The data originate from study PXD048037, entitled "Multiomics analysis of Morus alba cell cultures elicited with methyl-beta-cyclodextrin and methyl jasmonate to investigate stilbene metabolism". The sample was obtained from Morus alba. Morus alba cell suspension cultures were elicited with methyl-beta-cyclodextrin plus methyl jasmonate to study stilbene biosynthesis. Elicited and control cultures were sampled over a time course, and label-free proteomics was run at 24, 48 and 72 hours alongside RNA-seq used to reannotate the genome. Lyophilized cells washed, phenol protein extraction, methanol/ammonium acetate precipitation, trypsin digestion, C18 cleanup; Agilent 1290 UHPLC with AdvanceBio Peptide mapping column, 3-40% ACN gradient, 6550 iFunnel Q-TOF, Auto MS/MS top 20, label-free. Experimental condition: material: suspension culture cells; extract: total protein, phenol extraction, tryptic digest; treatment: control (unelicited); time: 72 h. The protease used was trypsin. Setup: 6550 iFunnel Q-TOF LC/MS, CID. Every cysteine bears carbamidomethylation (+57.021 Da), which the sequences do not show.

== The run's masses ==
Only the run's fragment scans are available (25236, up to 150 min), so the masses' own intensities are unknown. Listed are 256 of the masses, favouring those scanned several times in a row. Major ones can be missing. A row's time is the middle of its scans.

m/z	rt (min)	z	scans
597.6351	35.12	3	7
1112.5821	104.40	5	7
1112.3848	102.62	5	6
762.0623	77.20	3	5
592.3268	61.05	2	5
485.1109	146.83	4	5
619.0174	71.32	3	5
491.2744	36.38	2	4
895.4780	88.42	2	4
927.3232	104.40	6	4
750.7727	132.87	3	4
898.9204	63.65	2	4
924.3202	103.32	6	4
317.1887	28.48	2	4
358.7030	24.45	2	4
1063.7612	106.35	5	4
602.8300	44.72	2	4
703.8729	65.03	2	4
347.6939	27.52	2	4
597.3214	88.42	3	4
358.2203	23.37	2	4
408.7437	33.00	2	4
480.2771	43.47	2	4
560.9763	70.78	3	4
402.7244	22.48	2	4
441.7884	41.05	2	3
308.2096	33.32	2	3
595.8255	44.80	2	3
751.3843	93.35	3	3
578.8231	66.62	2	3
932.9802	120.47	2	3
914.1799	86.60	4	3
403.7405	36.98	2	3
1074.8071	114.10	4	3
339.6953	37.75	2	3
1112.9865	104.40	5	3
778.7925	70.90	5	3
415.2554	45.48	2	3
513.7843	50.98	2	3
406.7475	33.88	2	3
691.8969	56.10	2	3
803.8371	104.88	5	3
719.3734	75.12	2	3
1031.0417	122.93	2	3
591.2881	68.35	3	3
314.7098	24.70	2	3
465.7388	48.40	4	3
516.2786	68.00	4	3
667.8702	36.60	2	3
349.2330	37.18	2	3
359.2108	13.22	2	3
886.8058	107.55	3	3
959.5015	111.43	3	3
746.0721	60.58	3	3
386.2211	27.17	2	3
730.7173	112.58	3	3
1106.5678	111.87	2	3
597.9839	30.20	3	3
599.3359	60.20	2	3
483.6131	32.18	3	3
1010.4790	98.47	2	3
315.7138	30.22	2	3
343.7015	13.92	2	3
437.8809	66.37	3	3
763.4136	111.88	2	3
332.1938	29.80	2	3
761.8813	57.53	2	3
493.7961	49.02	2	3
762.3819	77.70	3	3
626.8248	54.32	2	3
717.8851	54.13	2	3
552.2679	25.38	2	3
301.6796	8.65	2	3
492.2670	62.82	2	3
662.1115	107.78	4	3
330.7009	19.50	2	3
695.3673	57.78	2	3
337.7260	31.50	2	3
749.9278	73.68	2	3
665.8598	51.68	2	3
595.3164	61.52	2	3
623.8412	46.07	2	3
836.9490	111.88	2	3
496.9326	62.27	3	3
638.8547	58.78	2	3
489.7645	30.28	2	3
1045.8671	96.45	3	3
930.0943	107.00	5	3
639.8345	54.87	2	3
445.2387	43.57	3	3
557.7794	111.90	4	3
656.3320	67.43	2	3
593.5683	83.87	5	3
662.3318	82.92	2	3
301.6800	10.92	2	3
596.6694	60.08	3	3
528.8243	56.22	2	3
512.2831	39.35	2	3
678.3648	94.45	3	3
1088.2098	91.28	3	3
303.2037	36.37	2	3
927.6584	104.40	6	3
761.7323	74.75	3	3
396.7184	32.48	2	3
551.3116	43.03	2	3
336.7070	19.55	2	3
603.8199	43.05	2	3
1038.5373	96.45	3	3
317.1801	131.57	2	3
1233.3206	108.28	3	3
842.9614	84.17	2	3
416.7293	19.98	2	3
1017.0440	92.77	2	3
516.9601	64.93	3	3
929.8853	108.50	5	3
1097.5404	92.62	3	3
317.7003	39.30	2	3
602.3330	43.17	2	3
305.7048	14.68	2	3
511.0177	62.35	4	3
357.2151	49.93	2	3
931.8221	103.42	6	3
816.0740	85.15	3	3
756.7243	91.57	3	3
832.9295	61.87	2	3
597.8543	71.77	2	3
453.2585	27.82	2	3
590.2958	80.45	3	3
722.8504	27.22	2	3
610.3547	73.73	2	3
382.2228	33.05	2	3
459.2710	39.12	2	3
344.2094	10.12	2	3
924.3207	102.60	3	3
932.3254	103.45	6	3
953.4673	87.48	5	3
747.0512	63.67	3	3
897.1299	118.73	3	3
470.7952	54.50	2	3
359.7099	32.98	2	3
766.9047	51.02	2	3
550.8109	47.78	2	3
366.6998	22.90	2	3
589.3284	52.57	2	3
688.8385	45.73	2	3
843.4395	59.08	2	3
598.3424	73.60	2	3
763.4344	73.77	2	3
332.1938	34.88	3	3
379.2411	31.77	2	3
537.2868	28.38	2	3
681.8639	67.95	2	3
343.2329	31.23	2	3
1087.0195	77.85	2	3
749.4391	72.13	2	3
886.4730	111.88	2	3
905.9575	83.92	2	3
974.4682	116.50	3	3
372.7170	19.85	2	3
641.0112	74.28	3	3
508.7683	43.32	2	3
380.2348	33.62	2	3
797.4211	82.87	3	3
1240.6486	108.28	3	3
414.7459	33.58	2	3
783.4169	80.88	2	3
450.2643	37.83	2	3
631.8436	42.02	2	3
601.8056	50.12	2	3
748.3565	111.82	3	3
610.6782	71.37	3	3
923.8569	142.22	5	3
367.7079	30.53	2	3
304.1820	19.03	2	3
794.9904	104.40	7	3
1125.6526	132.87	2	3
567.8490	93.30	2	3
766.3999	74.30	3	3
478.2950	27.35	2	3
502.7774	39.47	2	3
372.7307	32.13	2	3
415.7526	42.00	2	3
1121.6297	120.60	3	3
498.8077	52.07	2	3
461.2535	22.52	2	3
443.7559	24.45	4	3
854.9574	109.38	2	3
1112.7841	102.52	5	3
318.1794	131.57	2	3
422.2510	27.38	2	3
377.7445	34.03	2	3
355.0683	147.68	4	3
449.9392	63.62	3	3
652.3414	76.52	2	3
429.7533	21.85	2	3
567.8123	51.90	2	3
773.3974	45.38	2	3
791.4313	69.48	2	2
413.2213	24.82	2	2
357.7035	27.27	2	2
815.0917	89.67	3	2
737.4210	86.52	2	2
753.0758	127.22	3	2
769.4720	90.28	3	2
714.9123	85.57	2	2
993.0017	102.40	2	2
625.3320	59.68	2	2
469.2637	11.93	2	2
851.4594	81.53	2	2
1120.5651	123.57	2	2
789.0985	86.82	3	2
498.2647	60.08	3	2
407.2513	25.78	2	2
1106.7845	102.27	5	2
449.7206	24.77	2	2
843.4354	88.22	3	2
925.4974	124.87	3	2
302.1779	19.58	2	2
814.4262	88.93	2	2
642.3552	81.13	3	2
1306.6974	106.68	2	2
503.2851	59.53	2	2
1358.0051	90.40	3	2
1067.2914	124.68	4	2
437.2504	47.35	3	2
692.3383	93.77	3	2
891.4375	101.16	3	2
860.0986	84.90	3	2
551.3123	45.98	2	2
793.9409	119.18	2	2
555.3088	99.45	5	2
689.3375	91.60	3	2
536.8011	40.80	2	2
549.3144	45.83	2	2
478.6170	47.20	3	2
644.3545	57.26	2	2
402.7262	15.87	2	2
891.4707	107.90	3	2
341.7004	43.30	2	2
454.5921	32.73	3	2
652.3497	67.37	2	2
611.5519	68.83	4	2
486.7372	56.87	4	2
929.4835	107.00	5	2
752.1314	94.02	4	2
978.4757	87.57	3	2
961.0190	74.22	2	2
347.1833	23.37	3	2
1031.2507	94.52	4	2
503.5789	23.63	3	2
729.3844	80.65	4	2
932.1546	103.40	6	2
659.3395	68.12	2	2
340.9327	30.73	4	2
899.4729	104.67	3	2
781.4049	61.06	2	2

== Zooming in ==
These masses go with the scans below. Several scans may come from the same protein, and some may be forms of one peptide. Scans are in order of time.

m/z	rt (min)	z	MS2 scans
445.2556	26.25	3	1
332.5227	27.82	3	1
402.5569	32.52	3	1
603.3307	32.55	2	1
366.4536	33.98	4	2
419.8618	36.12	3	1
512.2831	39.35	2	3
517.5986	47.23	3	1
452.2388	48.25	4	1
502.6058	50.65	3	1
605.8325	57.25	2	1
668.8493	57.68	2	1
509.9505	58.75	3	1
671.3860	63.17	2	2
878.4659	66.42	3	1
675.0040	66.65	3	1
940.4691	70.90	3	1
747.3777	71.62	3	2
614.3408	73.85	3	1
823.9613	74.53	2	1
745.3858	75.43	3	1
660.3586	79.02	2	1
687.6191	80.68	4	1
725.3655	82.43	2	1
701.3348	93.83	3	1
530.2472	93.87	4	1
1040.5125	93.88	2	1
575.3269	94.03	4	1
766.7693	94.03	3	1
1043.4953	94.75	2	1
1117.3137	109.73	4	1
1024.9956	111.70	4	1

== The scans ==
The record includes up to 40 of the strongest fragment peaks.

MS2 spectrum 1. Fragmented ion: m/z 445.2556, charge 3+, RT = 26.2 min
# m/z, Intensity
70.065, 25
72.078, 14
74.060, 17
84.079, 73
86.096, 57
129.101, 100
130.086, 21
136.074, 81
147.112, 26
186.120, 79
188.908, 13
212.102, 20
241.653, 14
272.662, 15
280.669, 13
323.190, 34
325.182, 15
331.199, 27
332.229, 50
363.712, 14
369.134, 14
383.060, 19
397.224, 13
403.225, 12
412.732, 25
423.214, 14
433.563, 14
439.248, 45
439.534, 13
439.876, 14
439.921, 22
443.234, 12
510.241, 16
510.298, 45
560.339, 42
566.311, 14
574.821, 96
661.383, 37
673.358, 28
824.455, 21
Suggested sequence: GKGPGLYTDIGKK - 0.99
Fragment matches: 147.112 = y1+; 74.060 = y1++; 332.229 = y3+; 560.339 = y5+; 280.669 = y5++; 661.383 = y6+; 331.199 = y6++; 824.455 = y7+; 412.732 = y7++; 574.821 = y11++; 397.224 = b5+; 510.298 = b6+; 673.358 = b7+; 129.101 = y1-H2O+; 130.086 = y1-NH3+; 566.311 = y11-NH3++; 439.248 = precursor-H2O+++; 212.102 = int. GPG; 70.065 = P immonium; 84.079 = K-NH3 immonium; 86.096 = L/I immonium; 136.074 = Y immonium

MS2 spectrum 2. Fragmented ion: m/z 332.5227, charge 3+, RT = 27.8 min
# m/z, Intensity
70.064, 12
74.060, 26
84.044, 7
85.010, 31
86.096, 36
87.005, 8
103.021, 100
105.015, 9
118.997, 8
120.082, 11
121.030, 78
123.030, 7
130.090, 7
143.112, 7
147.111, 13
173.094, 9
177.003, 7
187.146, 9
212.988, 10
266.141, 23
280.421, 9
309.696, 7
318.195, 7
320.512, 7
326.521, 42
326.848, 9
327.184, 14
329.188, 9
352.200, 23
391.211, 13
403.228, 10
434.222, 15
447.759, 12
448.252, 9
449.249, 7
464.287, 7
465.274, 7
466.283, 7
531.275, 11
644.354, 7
Suggested sequence: TIHIPTGEK - 0.99
Fragment matches: 147.111 = y1+; 74.060 = y1++; 434.222 = y4+; 531.275 = y5+; 266.141 = y5++; 644.354 = y6+; 391.211 = y7++; 447.759 = y8++; 352.200 = b3+; 465.274 = b4+; 187.146 = a2+; 326.521 = precursor-H2O+++; 326.848 = precursor-NH3+++; 449.249 = int. HIPT; 70.064 = P immonium; 84.044 = E-H2O immonium; 86.096 = L/I immonium

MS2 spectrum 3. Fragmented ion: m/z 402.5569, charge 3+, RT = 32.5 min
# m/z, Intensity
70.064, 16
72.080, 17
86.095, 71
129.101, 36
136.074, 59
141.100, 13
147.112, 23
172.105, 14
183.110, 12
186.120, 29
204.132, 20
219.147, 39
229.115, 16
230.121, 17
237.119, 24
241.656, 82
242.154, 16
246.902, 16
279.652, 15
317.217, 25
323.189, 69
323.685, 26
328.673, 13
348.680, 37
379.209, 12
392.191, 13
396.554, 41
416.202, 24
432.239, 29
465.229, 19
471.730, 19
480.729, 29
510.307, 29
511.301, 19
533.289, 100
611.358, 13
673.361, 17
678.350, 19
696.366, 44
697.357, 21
Compared with scan 1, this peptide measures about 128.10 Da lighter. Shared peaks include scan 1's b6+, b7+ and y1+. Shifted by that mass, divided by the ion's charge: that scan's y3+ to 204.132 (y2+ here), y5+ to 432.239 (y4+ here), y6+ to 533.289 (y5+ here), y7++ to 348.680 (y6++ here).
Suggested sequence: GKGPGLYTDIGK - 0.99
Fragment matches: 147.112 = y1+; 204.132 = y2+; 317.217 = y3+; 432.239 = y4+; 533.289 = y5+; 348.680 = y6++; 186.120 = b2+; 510.307 = b6+; 673.361 = b7+; 129.101 = y1-H2O+; 678.350 = y6-H2O+; 379.209 = b5-H2O+; 328.673 = b7-NH3++; 396.554 = precursor-H2O+++; 229.115 = int. DI; 70.064 = P immonium; 86.095 = L/I immonium; 136.074 = Y immonium

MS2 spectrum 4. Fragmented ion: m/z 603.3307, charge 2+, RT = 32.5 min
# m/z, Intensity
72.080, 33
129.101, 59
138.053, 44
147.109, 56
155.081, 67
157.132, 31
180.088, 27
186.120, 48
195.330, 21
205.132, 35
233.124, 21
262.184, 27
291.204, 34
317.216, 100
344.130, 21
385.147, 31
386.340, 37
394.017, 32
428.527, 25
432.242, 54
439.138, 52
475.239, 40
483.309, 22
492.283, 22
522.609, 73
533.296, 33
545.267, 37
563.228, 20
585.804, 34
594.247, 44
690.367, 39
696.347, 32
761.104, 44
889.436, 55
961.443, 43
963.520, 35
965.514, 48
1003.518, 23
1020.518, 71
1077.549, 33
Same neutral mass as scan 3, in a different charge state and at about the same time. Recurring here: scan 3's b2+, y1+, y3+, y4+ and y5+.
Suggested sequence: GKGPGLYTDIGK - 0.99
Fragment matches: 147.109 = y1+; 317.216 = y3+; 432.242 = y4+; 533.296 = y5+; 696.347 = y6+; 963.520 = y9+; 1020.518 = y10+; 186.120 = b2+; 889.436 = b9+; 129.101 = y1-H2O+; 1003.518 = y10-NH3+; 492.283 = b6-H2O+

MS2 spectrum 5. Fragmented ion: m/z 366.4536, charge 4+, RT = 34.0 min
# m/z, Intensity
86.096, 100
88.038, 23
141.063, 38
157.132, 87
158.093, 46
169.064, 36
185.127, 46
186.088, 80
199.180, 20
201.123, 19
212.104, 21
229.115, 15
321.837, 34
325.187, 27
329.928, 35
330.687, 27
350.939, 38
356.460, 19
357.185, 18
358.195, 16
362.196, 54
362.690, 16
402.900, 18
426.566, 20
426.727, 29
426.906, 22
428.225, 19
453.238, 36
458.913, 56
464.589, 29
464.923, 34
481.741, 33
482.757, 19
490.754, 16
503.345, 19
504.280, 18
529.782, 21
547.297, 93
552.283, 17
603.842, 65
Suggested sequence: ANALIQHEWRPK - 0.99
Fragment matches: 358.195 = y5++; 426.727 = y6++; 490.754 = y7++; 547.297 = y8++; 603.842 = y9++; 402.900 = y9+++; 464.589 = y11+++; 186.088 = b2+; 169.064 = b2-NH3+; 158.093 = a2+; 362.196 = precursor-NH3++++; 157.132 = int. AL-CO; 185.127 = int. AL; 86.096 = L/I immonium; 464.923 = y11+++ 13C

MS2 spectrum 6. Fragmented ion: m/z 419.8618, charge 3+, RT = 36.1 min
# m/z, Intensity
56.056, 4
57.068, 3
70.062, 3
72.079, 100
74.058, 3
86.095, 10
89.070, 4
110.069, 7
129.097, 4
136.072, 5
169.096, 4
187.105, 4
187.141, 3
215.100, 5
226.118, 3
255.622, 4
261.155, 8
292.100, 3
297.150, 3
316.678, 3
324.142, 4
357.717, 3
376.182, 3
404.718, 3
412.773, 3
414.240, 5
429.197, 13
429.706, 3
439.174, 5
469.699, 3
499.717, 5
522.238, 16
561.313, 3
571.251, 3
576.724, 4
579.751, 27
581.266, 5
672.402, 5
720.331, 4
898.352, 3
Suggested sequence: VDWHACLDNK - 0.99
Fragment matches: 261.155 = y2+; 376.182 = y3+; 720.331 = y6+; 429.197 = y7++; 522.238 = y8++; 579.751 = y9++; 215.100 = b2+; 187.105 = a2+; 324.142 = int. WH; 72.079 = V immonium; 86.095 = L/I immonium; 110.069 = H immonium

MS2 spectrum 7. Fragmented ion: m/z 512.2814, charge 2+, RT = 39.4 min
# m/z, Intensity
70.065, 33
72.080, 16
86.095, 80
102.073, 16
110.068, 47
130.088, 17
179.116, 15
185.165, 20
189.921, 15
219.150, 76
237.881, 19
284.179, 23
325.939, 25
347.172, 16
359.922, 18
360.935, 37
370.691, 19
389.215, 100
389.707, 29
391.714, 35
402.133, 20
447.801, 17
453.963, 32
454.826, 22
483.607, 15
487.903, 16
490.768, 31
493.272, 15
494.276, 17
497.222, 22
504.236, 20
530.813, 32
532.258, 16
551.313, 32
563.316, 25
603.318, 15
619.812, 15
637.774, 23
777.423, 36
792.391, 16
Suggested sequence: not identified

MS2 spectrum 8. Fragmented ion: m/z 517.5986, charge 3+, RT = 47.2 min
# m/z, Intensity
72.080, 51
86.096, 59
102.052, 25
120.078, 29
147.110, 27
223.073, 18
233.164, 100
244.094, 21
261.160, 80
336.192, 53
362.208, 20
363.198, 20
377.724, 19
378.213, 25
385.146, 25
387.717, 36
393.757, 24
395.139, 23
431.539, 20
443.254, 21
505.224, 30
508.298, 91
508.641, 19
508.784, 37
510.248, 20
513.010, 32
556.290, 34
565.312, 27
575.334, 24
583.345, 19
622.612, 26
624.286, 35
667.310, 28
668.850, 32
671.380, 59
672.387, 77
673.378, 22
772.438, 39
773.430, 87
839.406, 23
Suggested sequence: unknown

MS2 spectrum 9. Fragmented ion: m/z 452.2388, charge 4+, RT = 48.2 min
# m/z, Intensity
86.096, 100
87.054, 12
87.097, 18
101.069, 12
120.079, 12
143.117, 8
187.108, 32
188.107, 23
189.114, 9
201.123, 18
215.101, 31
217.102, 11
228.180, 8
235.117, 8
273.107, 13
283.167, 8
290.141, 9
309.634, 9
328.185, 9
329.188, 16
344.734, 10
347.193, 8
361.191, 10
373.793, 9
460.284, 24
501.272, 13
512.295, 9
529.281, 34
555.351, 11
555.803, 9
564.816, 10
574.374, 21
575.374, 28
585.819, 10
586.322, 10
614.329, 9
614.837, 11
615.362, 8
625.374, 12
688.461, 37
Suggested sequence: GAHQGQGLGNNFLSHIR - 0.90
Fragment matches: 512.295 = y4+; 625.374 = y5+; 529.281 = y9++; 585.819 = y10++; 614.329 = y11++; 290.141 = b6++; 217.102 = b5-H2O++; 101.069 = a2+; 86.096 = L/I immonium; 87.054 = N immonium; 120.079 = F immonium; 586.322 = y10++ 13C

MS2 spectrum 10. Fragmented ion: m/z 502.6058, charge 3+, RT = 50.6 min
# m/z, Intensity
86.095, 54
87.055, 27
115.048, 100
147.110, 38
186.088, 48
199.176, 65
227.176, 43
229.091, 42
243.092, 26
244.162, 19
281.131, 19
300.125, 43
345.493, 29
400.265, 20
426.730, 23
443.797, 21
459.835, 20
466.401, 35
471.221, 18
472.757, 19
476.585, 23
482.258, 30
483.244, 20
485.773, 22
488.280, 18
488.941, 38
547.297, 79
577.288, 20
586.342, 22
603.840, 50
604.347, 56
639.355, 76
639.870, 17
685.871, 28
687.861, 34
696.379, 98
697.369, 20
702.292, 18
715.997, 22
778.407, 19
Compared with scan 5, this peptide measures about 43.01 Da heavier. Shared peaks include that scan's y6++, y8++ and y9++. Moved by the same mass: scan 5's b2+ to 229.091.
Suggested sequence: (carb)-ANALIQHEWRPK - 0.90
Fragment matches: 147.110 = y1+; 244.162 = y2+; 400.265 = y3+; 586.342 = y4+; 426.730 = y6++; 547.297 = y8++; 603.840 = y9++; 639.355 = y10++; 696.379 = y11++; 115.048 = b1+; 229.091 = b2+; 300.125 = b3+; 697.369 = y5-H2O+; 687.861 = y11-NH3++; 87.055 = a1+; 186.088 = int. NA; 227.176 = int. LI; 86.095 = L/I immonium; 604.347 = y9++ 13C

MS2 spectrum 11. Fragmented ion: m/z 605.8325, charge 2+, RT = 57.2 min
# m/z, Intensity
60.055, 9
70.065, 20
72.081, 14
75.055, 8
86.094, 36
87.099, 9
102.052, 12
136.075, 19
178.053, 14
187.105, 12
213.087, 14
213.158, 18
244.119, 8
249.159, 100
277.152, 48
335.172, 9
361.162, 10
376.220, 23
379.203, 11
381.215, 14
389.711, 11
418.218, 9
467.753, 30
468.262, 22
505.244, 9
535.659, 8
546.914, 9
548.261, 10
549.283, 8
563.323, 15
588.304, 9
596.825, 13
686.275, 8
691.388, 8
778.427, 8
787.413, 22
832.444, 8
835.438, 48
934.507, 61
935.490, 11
Suggested sequence: LYVGSQALGFR - 0.99
Fragment matches: 379.203 = y3+; 563.323 = y5+; 691.388 = y6+; 778.427 = y7+; 389.711 = y7++; 835.438 = y8+; 418.218 = y8++; 934.507 = y9+; 467.753 = y9++; 549.283 = y10++; 277.152 = b2+; 376.220 = b3+; 832.444 = b8+; 249.159 = a2+; 596.825 = precursor-H2O++; 72.081 = V immonium; 86.094 = L/I immonium; 136.075 = Y immonium

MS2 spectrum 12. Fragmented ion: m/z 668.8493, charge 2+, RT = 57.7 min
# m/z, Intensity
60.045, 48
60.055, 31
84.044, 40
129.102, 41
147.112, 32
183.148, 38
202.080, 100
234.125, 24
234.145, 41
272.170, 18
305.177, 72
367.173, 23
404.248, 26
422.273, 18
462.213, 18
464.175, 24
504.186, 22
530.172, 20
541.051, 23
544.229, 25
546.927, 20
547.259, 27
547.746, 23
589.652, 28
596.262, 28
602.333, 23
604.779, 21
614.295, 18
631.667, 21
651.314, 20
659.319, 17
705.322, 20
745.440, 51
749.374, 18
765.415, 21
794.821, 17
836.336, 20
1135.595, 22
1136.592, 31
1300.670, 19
Suggested sequence: SNFDQLVEVASK - 0.90
Fragment matches: 147.112 = y1+; 234.145 = y2+; 305.177 = y3+; 404.248 = y4+; 745.440 = y7+; 1135.595 = y10+; 202.080 = b2+; 464.175 = b4+; 705.322 = b6+; 129.102 = y1-H2O+; 60.045 = a1+; 84.044 = E-H2O immonium; 1136.592 = y10+ 13C

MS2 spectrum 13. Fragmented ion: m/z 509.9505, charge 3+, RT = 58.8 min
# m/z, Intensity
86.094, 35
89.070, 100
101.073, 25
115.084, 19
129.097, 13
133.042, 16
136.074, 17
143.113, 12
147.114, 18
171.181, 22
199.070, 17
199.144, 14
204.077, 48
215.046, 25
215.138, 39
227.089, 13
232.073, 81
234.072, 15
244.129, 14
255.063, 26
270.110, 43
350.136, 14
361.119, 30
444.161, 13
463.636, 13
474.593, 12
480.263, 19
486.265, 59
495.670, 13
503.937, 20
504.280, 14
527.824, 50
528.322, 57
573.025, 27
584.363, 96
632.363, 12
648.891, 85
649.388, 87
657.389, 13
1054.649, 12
Suggested sequence: ACELGLQVKPWVK - 0.90
Fragment matches: 147.114 = y1+; 1054.649 = y9+; 527.824 = y9++; 584.363 = y10++; 648.891 = y11++; 232.073 = b2+; 361.119 = b3+; 204.077 = a2+; 503.937 = precursor-H2O+++; 504.280 = precursor-NH3+++; 86.094 = L/I immonium; 101.073 = Q immonium; 133.042 = C(cam) immonium; 528.322 = y9++ 13C; 649.388 = y11++ 13C

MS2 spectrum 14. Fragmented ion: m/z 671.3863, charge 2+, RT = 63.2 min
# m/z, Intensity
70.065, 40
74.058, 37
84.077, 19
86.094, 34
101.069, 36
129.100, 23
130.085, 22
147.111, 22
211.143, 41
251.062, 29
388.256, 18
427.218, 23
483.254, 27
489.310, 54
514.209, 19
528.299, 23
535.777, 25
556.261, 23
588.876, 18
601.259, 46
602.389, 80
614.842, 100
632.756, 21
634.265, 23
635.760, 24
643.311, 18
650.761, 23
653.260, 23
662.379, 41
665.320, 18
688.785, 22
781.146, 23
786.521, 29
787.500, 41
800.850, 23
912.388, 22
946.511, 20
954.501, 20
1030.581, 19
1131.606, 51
Suggested sequence: LPTDEALLTQIK - 0.99
Fragment matches: 147.111 = y1+; 388.256 = y3+; 489.310 = y4+; 602.389 = y5+; 786.521 = y7+; 1030.581 = y9+; 1131.606 = y10+; 614.842 = y11++; 211.143 = b2+; 427.218 = b4+; 556.261 = b5+; 954.501 = b9+; 130.085 = y1-NH3+; 662.379 = precursor-H2O++; 70.065 = P immonium; 86.094 = L/I immonium

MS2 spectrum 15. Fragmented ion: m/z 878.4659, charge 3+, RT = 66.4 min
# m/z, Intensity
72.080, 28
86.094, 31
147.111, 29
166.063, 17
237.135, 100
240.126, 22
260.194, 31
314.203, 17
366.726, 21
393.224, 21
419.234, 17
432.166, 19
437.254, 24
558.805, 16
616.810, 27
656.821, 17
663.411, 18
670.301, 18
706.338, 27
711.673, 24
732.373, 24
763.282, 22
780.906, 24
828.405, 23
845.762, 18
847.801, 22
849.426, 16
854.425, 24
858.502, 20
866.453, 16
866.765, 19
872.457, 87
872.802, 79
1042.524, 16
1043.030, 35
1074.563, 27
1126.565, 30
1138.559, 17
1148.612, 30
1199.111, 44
Suggested sequence: VHTVLISTQHDETVTNDEIAAVLK - 0.40
Fragment matches: 147.111 = y1+; 260.194 = y2+; 858.502 = y8+; 1042.524 = y19++; 1148.612 = y21++; 1199.111 = y22++; 237.135 = b2+; 437.254 = b4+; 663.411 = b6+; 558.805 = b10++; 780.906 = b14++; 419.234 = b4-H2O+; 366.726 = b7-H2O++; 872.457 = precursor-H2O+++; 872.802 = precursor-NH3+++; 314.203 = int. TVL; 72.080 = V immonium; 86.094 = L/I immonium; 1043.030 = y19++ 13C

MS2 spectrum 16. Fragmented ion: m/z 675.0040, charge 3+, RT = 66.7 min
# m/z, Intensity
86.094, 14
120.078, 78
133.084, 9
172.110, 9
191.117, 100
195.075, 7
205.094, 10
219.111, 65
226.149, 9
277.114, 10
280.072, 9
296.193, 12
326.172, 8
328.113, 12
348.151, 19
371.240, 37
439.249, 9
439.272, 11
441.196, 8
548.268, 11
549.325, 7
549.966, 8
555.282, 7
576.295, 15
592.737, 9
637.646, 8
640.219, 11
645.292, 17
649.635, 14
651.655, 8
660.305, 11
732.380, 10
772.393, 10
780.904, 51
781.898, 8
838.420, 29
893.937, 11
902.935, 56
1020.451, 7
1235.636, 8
Suggested sequence: AFEDPDIIHVDDAVDPVR - 0.90
Fragment matches: 371.240 = y3+; 1235.636 = y11+; 732.380 = y13++; 780.904 = y14++; 838.420 = y15++; 902.935 = y16++; 219.111 = b2+; 348.151 = b3+; 772.393 = y14-NH3++; 893.937 = y16-H2O++; 191.117 = a2+; 326.172 = int. PDI; 328.113 = int. DPD; 441.196 = int. DPDI; 86.094 = L/I immonium; 120.078 = F immonium

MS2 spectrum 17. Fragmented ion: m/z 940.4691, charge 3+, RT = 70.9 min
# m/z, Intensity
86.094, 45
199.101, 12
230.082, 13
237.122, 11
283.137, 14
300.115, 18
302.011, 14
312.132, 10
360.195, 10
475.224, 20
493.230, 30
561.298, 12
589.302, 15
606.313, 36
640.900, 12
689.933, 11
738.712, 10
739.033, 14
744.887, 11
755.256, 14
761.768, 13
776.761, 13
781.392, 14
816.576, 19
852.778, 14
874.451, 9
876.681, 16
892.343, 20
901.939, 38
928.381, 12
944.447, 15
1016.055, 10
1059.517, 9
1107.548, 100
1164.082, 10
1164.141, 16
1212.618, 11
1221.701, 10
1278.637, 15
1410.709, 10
Suggested sequence: YTIDLPSNISDIRPGQDVTVTTDNGK - 0.60
Fragment matches: 901.939 = y17++; 1107.548 = y21++; 1164.082 = y22++; 493.230 = b4+; 606.313 = b5+; 744.887 = b13++; 1212.618 = y23-H2O++; 360.195 = b3-H2O+; 475.224 = b4-H2O+; 237.122 = a2+; 283.137 = int. PGQ; 86.094 = L/I immonium

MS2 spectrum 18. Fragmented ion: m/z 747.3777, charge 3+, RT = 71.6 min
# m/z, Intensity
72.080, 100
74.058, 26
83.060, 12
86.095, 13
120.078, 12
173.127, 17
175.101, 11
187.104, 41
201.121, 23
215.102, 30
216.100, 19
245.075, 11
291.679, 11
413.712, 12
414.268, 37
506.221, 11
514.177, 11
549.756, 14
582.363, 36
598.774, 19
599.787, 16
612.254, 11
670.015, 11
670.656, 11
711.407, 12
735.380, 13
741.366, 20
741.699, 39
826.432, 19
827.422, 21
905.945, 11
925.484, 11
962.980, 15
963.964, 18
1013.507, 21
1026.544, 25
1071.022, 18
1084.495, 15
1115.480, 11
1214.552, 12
Suggested sequence: no confident match

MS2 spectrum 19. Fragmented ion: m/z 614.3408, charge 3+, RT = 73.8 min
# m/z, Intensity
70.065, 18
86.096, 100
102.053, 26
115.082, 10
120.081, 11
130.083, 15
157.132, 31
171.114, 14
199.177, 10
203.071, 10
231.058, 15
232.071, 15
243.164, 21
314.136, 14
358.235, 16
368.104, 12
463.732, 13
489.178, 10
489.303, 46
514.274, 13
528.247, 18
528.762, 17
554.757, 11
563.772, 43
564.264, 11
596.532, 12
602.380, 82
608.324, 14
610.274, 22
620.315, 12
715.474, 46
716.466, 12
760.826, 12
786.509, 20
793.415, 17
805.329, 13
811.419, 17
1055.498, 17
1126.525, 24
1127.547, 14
Against scan 14, this peptide measures about 499.24 Da heavier. Shared peaks include scan 14's y4+, y5+ and y7+. Moved by the same mass: that scan's b5+ to 1055.498 (b9+ here).
Suggested sequence: DDLRLPTDEALLTQIK - 0.90
Fragment matches: 489.303 = y4+; 602.380 = y5+; 715.474 = y6+; 358.235 = y6++; 786.509 = y7+; 231.058 = b2+; 811.419 = b7+; 463.732 = b8++; 1055.498 = b9+; 528.247 = b9++; 1126.525 = b10+; 563.772 = b10++; 620.315 = b11++; 793.415 = b7-H2O+; 554.757 = b10-H2O++; 608.324 = precursor-H2O+++; 314.136 = int. PTD; 70.065 = P immonium; 86.096 = L/I immonium

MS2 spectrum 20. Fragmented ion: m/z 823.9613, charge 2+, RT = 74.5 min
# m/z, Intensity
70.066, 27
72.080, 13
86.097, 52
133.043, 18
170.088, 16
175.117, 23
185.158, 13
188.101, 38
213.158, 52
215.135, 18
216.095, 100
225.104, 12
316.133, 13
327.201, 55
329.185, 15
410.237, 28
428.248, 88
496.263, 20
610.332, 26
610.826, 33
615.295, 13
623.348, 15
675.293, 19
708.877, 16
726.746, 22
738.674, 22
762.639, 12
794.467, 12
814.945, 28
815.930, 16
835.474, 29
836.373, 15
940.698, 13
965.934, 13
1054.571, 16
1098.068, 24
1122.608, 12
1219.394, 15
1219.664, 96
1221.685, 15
Suggested sequence: LVNTPSTVTIFEAVR - 0.90
Fragment matches: 175.117 = y1+; 1122.608 = y10+; 1219.664 = y11+; 610.332 = y11++; 213.158 = b2+; 327.201 = b3+; 428.248 = b4+; 708.877 = y13-H2O++; 410.237 = b4-H2O+; 814.945 = precursor-H2O++; 188.101 = int. NT-CO; 216.095 = int. NT; 70.066 = P immonium; 72.080 = V immonium; 86.097 = L/I immonium

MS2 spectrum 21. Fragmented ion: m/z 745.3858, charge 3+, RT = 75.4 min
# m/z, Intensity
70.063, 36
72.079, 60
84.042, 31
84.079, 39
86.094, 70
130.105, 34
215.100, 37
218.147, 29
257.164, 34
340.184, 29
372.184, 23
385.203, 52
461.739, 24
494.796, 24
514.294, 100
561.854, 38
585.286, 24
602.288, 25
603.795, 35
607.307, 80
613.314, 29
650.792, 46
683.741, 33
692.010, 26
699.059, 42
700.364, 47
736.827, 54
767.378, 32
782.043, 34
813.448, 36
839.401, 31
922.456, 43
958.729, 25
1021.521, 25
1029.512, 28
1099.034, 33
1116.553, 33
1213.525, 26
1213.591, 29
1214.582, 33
Suggested sequence: VDAVVAFYGVPSSELADPAQAK - 0.90
Fragment matches: 218.147 = y2+; 514.294 = y5+; 700.364 = y7+; 813.448 = y8+; 1029.512 = y10+; 1116.553 = y11+; 1213.591 = y12+; 607.307 = y12++; 215.100 = b2+; 385.203 = b4+; 922.456 = b9+; 1021.521 = b10+; 585.286 = int. PSSELA; 70.063 = P immonium; 72.079 = V immonium; 84.079 = K-NH3 immonium; 86.094 = L/I immonium

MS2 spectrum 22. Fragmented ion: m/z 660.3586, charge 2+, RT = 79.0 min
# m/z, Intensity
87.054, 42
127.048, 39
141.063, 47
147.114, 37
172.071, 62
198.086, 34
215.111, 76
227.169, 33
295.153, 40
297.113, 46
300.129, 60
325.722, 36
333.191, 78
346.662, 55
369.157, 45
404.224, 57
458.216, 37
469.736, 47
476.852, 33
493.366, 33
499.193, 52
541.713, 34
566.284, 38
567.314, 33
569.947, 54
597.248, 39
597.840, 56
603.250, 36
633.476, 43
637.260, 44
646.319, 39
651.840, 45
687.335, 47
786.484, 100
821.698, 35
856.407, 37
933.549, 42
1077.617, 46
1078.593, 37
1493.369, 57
Suggested sequence: GGGAGSFGIVLAWK - 0.65 / GGGAGSFGIVIAWK - 0.30
Fragment matches (top candidate): 147.114 = y1+; 333.191 = y2+; 404.224 = y3+; 786.484 = y7+; 933.549 = y8+; 1077.617 = y10+; 172.071 = b3+; 300.129 = b5+; 369.157 = b6-H2O+; 87.054 = a2+; 651.840 = precursor-NH3++

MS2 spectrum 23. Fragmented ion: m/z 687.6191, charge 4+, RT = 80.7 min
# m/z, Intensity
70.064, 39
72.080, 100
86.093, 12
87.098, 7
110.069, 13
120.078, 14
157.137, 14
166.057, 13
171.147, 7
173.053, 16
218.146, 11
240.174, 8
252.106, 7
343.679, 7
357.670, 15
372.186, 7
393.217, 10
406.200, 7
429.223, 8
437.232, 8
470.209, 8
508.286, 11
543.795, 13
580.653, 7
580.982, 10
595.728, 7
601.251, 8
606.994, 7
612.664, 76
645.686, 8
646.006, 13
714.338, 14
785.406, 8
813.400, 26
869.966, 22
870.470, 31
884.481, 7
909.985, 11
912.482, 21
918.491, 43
Suggested sequence: AFHNMLVVPPGSGIVHQVNLEYLGR - 0.90
Fragment matches: 508.286 = y4+; 869.966 = y16++; 918.491 = y17++; 612.664 = y17+++; 645.686 = y18+++; 470.209 = b4+; 601.251 = b5+; 714.338 = b6+; 357.670 = b6++; 813.400 = b7+; 912.482 = b8+; 909.985 = y17-NH3++; 785.406 = a7+; 884.481 = a8+; 406.200 = int. LEY; 70.064 = P immonium; 72.080 = V immonium; 110.069 = H immonium; 120.078 = F immonium; 870.470 = y16++ 13C

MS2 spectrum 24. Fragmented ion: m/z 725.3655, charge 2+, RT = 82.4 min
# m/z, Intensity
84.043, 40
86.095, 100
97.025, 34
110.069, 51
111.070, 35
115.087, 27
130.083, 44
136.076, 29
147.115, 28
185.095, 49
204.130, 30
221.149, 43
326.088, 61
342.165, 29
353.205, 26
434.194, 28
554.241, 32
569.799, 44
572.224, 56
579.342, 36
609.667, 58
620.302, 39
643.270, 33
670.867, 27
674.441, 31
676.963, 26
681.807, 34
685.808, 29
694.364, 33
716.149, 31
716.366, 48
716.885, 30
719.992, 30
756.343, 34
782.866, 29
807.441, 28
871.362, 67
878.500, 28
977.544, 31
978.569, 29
Suggested sequence: (fo)-CHFVAIDIFTAK - 0.85
Fragment matches: 147.115 = y1+; 579.342 = y5+; 694.364 = y6+; 807.441 = y7+; 878.500 = y8+; 977.544 = y9+; 326.088 = b2+; 572.224 = b4+; 643.270 = b5+; 756.343 = b6+; 871.362 = b7+; 130.083 = y1-NH3+; 716.366 = precursor-H2O++; 86.095 = L/I immonium; 110.069 = H immonium

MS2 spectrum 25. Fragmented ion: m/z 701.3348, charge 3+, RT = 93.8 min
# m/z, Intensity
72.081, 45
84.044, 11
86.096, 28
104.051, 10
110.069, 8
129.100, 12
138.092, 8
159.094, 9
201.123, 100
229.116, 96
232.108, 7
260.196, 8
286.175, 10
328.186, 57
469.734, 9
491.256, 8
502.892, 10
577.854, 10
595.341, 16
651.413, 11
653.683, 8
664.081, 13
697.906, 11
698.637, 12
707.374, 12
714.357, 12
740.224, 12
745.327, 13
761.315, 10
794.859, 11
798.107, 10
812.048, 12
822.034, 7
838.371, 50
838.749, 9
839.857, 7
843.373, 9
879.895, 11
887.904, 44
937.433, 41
Suggested sequence: DLVVSVMSAMGEEQICALK and a sodium ion in place of a proton (+21.982 Da), position not fixed by the fragments - 0.40
Fragment matches: 260.196 = y2+; 491.256 = y4+; 745.327 = y13++; 794.859 = y14++; 838.371 = y15++; 887.904 = y16++; 937.433 = y17++; 229.116 = b2+; 328.186 = b3+; 129.100 = y1-H2O+; 595.341 = b6-H2O+; 201.123 = a2+; 286.175 = int. VVS; 72.081 = V immonium; 84.044 = E-H2O immonium; 86.096 = L/I immonium; 104.051 = M immonium

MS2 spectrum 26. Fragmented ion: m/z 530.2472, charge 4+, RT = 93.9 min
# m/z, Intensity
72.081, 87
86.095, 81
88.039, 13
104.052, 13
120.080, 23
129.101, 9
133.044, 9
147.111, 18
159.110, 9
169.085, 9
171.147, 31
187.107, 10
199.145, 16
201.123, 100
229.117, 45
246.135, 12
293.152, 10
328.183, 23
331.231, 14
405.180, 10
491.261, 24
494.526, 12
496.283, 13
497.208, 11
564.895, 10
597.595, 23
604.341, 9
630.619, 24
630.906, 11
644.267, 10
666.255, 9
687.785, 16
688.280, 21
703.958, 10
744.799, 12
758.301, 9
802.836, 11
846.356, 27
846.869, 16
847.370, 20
Suggested sequence: DLVVSVMSAMGEEQICALK with a calcium ion in place of two protons (+37.947 Da) (unlocalised) - 0.90
Fragment matches: 147.111 = y1+; 331.231 = y3+; 491.261 = y4+; 246.135 = y4++; 604.341 = y5+; 644.267 = y11++; 687.785 = y12++; 802.836 = y14++; 846.356 = y15++; 229.117 = b2+; 328.183 = b3+; 129.101 = y1-H2O+; 744.799 = y13-NH3++; 88.039 = a1+; 201.123 = a2+; 159.110 = int. VS-CO; 187.107 = int. VS; 72.081 = V immonium; 86.095 = L/I immonium; 104.052 = M immonium; 688.280 = y12++ 13C

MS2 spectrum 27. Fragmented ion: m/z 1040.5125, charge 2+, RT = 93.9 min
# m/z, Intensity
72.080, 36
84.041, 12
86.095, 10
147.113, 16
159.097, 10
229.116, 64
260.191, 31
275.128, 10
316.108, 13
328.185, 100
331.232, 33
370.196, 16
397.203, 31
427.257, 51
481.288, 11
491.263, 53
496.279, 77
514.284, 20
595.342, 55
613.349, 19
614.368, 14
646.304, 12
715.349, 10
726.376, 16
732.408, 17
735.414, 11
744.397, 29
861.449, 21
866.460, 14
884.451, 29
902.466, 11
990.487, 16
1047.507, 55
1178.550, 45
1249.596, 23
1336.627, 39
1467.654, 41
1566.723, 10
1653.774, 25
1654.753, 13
Compared with scan 26, this peptide measures about 37.95 Da lighter. Recurring here: scan 26's b2+, b3+, y1+, y3+ and y4+.
Suggested sequence: DLVVSVMSAMGEEQICALK - 0.99
Fragment matches: 147.113 = y1+; 331.232 = y3+; 491.263 = y4+; 732.408 = y6+; 861.449 = y7+; 990.487 = y8+; 1047.507 = y9+; 1178.550 = y10+; 1249.596 = y11+; 1336.627 = y12+; 1467.654 = y13+; 1566.723 = y14+; 1653.774 = y15+; 229.116 = b2+; 328.185 = b3+; 427.257 = b4+; 514.284 = b5+; 613.349 = b6+; 744.397 = b7+; 902.466 = b9+; 496.279 = b5-H2O+; 595.342 = b6-H2O+; 726.376 = b7-H2O+; 884.451 = b9-H2O+; 72.080 = V immonium; 86.095 = L/I immonium

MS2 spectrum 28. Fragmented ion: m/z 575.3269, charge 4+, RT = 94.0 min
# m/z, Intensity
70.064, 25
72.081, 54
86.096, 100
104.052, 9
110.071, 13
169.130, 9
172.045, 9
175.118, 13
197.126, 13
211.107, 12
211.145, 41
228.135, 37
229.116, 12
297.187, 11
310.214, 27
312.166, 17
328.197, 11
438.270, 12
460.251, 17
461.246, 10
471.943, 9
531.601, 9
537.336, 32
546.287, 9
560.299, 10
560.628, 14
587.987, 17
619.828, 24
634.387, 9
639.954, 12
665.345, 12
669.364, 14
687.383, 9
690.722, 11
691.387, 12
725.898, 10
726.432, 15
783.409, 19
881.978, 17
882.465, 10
Suggested sequence: INPLVPVDLVIDHSVQVDVAR - 0.99
Fragment matches: 175.118 = y1+; 460.251 = y4+; 687.383 = y6+; 619.828 = y11++; 669.364 = y12++; 725.898 = y13++; 783.409 = y14++; 587.987 = y16+++; 228.135 = b2+; 438.270 = b4+; 537.336 = b5+; 634.387 = b6+; 328.197 = y3-NH3+; 211.107 = b2-NH3+; 297.187 = a3+; 197.126 = int. VP; 211.145 = int. PL; 229.116 = int. DL; 310.214 = int. PLV; 70.064 = P immonium; 72.081 = V immonium; 86.096 = L/I immonium; 110.071 = H immonium

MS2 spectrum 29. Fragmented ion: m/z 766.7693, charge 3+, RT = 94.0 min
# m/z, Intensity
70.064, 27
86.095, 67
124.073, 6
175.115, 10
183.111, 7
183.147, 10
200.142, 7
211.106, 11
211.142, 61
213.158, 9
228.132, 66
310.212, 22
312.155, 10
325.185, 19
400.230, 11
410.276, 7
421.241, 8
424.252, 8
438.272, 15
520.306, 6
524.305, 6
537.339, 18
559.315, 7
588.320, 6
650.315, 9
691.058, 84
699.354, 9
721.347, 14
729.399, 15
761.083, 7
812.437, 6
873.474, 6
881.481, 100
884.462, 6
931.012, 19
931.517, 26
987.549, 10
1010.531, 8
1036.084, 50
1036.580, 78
The same neutral mass as scan 28, at another charge and at about the same time. The peaks in common include that scan's b2+, b4+, b5+ and y1+.
Suggested sequence: INPLVPVDLVIDHSVQVDVAR - 0.90
Fragment matches: 175.115 = y1+; 559.315 = y5+; 873.474 = y8+; 1010.531 = y9+; 881.481 = y16++; 931.012 = y17++; 987.549 = y18++; 1036.084 = y19++; 228.132 = b2+; 325.185 = b3+; 438.272 = b4+; 537.339 = b5+; 211.106 = b2-NH3+; 421.241 = b4-NH3+; 520.306 = b5-NH3+; 200.142 = a2+; 410.276 = a4+; 761.083 = precursor-NH3+++; 183.147 = int. PL-CO; 211.142 = int. PL; 213.158 = int. LV; 310.212 = int. PLV; 312.155 = int. PVD; 424.252 = int. NPLV; 524.305 = int. PVDLV; 70.064 = P immonium; 86.095 = L/I immonium; 931.517 = y17++ 13C; 1036.580 = y19++ 13C

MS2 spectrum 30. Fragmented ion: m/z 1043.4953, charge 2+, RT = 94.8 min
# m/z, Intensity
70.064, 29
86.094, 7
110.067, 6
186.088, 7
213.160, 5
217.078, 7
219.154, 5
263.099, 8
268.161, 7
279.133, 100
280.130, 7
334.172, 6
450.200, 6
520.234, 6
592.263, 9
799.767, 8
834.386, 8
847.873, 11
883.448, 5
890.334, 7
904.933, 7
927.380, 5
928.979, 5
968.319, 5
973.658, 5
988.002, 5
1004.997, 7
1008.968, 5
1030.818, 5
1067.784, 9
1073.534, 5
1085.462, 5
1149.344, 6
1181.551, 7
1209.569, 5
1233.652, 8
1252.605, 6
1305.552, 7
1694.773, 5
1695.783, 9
Suggested sequence: FDTEVELAYFDHGGILPY - 0.80
Fragment matches: 279.133 = y2+; 1181.551 = y10+; 1252.605 = y11+; 263.099 = b2+; 592.263 = b5+; 834.386 = b7+; 1694.773 = b15+; 847.873 = b15++; 70.064 = P immonium; 86.094 = L/I immonium; 1695.783 = b15+ 13C

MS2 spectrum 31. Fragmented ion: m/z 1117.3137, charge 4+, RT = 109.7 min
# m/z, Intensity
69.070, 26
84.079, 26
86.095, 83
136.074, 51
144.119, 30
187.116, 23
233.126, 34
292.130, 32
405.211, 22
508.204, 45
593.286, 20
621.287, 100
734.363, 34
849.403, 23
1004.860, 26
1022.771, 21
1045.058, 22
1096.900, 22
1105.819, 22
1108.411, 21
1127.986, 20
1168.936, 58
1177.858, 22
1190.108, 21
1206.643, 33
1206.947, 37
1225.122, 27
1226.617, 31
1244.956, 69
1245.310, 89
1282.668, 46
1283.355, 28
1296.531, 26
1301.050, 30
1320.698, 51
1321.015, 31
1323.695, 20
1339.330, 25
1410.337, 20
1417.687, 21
Suggested sequence: TDYQLIDISEDGFVSLLTDNGNTKDDLRLPTDEALLSQIK - 0.60
Fragment matches: 1096.900 = y30+++; 1168.936 = y32+++; 1206.643 = y33+++; 1244.956 = y34+++; 1282.668 = y35+++; 508.204 = b4+; 621.287 = b5+; 734.363 = b6+; 849.403 = b7+; 292.130 = int. YQ; 405.211 = int. YQL; 86.095 = L/I immonium; 136.074 = Y immonium

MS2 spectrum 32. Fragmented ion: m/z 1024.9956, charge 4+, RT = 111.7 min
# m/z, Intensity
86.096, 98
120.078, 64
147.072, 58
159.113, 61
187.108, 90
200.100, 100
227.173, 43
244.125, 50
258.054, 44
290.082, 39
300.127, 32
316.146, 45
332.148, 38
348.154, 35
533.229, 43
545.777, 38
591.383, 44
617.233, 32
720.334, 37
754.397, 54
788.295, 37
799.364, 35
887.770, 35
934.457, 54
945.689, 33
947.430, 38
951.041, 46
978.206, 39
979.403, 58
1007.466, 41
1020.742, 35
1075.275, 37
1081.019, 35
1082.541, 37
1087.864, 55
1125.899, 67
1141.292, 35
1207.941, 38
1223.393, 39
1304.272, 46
Suggested sequence: SVECTGSIQAMISAFECVHDGWGVAVLVGVPNKDDAFK isolated at M+3 - 0.55
Fragment matches: 934.457 = y8+; 545.777 = y10++; 187.108 = b2+; 316.146 = b3+; 159.113 = a2+; 348.154 = int. AFE; 86.096 = L/I immonium; 120.078 = F immonium

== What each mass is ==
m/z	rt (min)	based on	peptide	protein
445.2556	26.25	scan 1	GKGPGLYTDIGKK	Mitochondrial outer membrane protein porin of 34 kDa (W9QZM5)
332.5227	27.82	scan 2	TIHIPTGEK	a variant or close relative of Aconitate hydratase (W9RLC6)
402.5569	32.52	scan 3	GKGPGLYTDIGK	Mitochondrial outer membrane protein porin of 34 kDa (W9QZM5)
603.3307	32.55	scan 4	GKGPGLYTDIGK	Mitochondrial outer membrane protein porin of 34 kDa (W9QZM5)
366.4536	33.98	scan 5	ANALIQHEWRPK	Mitochondrial outer membrane protein porin of 34 kDa (W9QZM5)
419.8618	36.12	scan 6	VDWHACLDNK	Aconitate hydratase (W9RLC6)
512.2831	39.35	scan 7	no label	-
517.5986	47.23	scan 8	no label	-
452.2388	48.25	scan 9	GAHQGQGLGNNFLSHIR	Obg-like ATPase 1 (W9R7J9)
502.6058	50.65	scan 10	(carb)-ANALIQHEWRPK	Mitochondrial outer membrane protein porin of 34 kDa (W9QZM5)
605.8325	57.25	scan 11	LYVGSQALGFR	Actin-related protein 4 (W9QX87)
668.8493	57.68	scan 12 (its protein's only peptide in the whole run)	SNFDQLVEVASK	Putative prefoldin subunit 5 (W9QRI5) (rests on one peptide)
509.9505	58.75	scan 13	ACELGLQVKPWVK	Aconitate hydratase (W9RLC6)
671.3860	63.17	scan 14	LPTDEALLTQIK	a variant or close relative of Eukaryotic translation initiation factor 5A (W9S3D3)
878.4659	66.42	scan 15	VHTVLISTQHDETVTNDEIAAVLK (only a guess)	-
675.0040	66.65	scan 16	AFEDPDIIHVDDAVDPVR	Obg-like ATPase 1 (W9R7J9)
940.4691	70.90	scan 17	YTIDLPSNISDIRPGQDVTVTTDNGK (uncertain)	Aconitate hydratase (W9RLC6), if the peptide is right
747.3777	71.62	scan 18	no label	-
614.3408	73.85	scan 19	DDLRLPTDEALLTQIK	a variant or close relative of Eukaryotic translation initiation factor 5A (W9S3D3)
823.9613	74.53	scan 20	LVNTPSTVTIFEAVR	DA protein (A0A6C0TJ96)
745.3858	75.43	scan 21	VDAVVAFYGVPSSELADPAQAK	Protein usf (W9QIC5)
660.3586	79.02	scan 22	GGGAGSFGIVLAWK (I or L uncertain)	DA protein (A0A6C0TJ96)
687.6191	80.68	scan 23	AFHNMLVVPPGSGIVHQVNLEYLGR	Aconitate hydratase (W9RLC6)
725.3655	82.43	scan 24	(fo)-CHFVAIDIFTAK	Eukaryotic translation initiation factor 5A (W9S3D3)
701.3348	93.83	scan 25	DLVVSVMSAMGEEQICALK with a sodium ion in place of a proton (+21.982 Da); the site is not settled (only a guess)	Eukaryotic translation initiation factor 5A (W9S3D3), if the peptide is right
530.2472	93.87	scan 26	DLVVSVMSAMGEEQICALK + a calcium ion in place of two protons (+37.947 Da) (site open)	Eukaryotic translation initiation factor 5A (W9S3D3)
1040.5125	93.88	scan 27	DLVVSVMSAMGEEQICALK	Eukaryotic translation initiation factor 5A (W9S3D3)
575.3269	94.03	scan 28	INPLVPVDLVIDHSVQVDVAR	Aconitate hydratase (W9RLC6)
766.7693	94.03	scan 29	INPLVPVDLVIDHSVQVDVAR	Aconitate hydratase (W9RLC6)
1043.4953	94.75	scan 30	FDTEVELAYFDHGGILPY (uncertain)	Aconitate hydratase (W9RLC6) (or a close relative), if the peptide is right
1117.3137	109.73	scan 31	TDYQLIDISEDGFVSLLTDNGNTKDDLRLPTDEALLSQIK (uncertain)	Eukaryotic translation initiation factor 5A (W9S3D3), if the peptide is right
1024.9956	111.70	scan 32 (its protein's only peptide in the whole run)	SVECTGSIQAMISAFECVHDGWGVAVLVGVPNKDDAFK isolated at M+3 (uncertain)	Alcohol dehydrogenase (W9S5B0), if the peptide is right (rests on one peptide)

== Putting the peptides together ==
- Scans 1, 3, 4, 5 and 10: 3 peptides of Mitochondrial outer membrane protein porin of 34 kDa (L484_001516, W9QZM5, Morus notabilis). These scans cover residues 2-14 and 237-248 of its 276 residues.
- Scans 2, 6, 13, 23, 28 and 29: 5 peptides of Aconitate hydratase (L484_001993, W9RLC6, Morus notabilis) or of its close relatives. Scans 17 and 30 may belong here too.
- Scans 9 and 16: 2 peptides of Obg-like ATPase 1 (L484_025998, W9R7J9, Morus notabilis). These scans cover residues 101-117 and 128-145 of its 394 residues.
- Scans 14, 19, 24, 26 and 27: 4 peptides of Eukaryotic translation initiation factor 5A (L484_013212, W9S3D3, Morus notabilis) or of its close relatives. Scans 25 and 31 may belong here too.
- Scans 20 and 22: 2 peptides of DA protein (A0A6C0TJ96, Morus alba). These scans cover residues 234-247 and 250-264 of its 550 residues.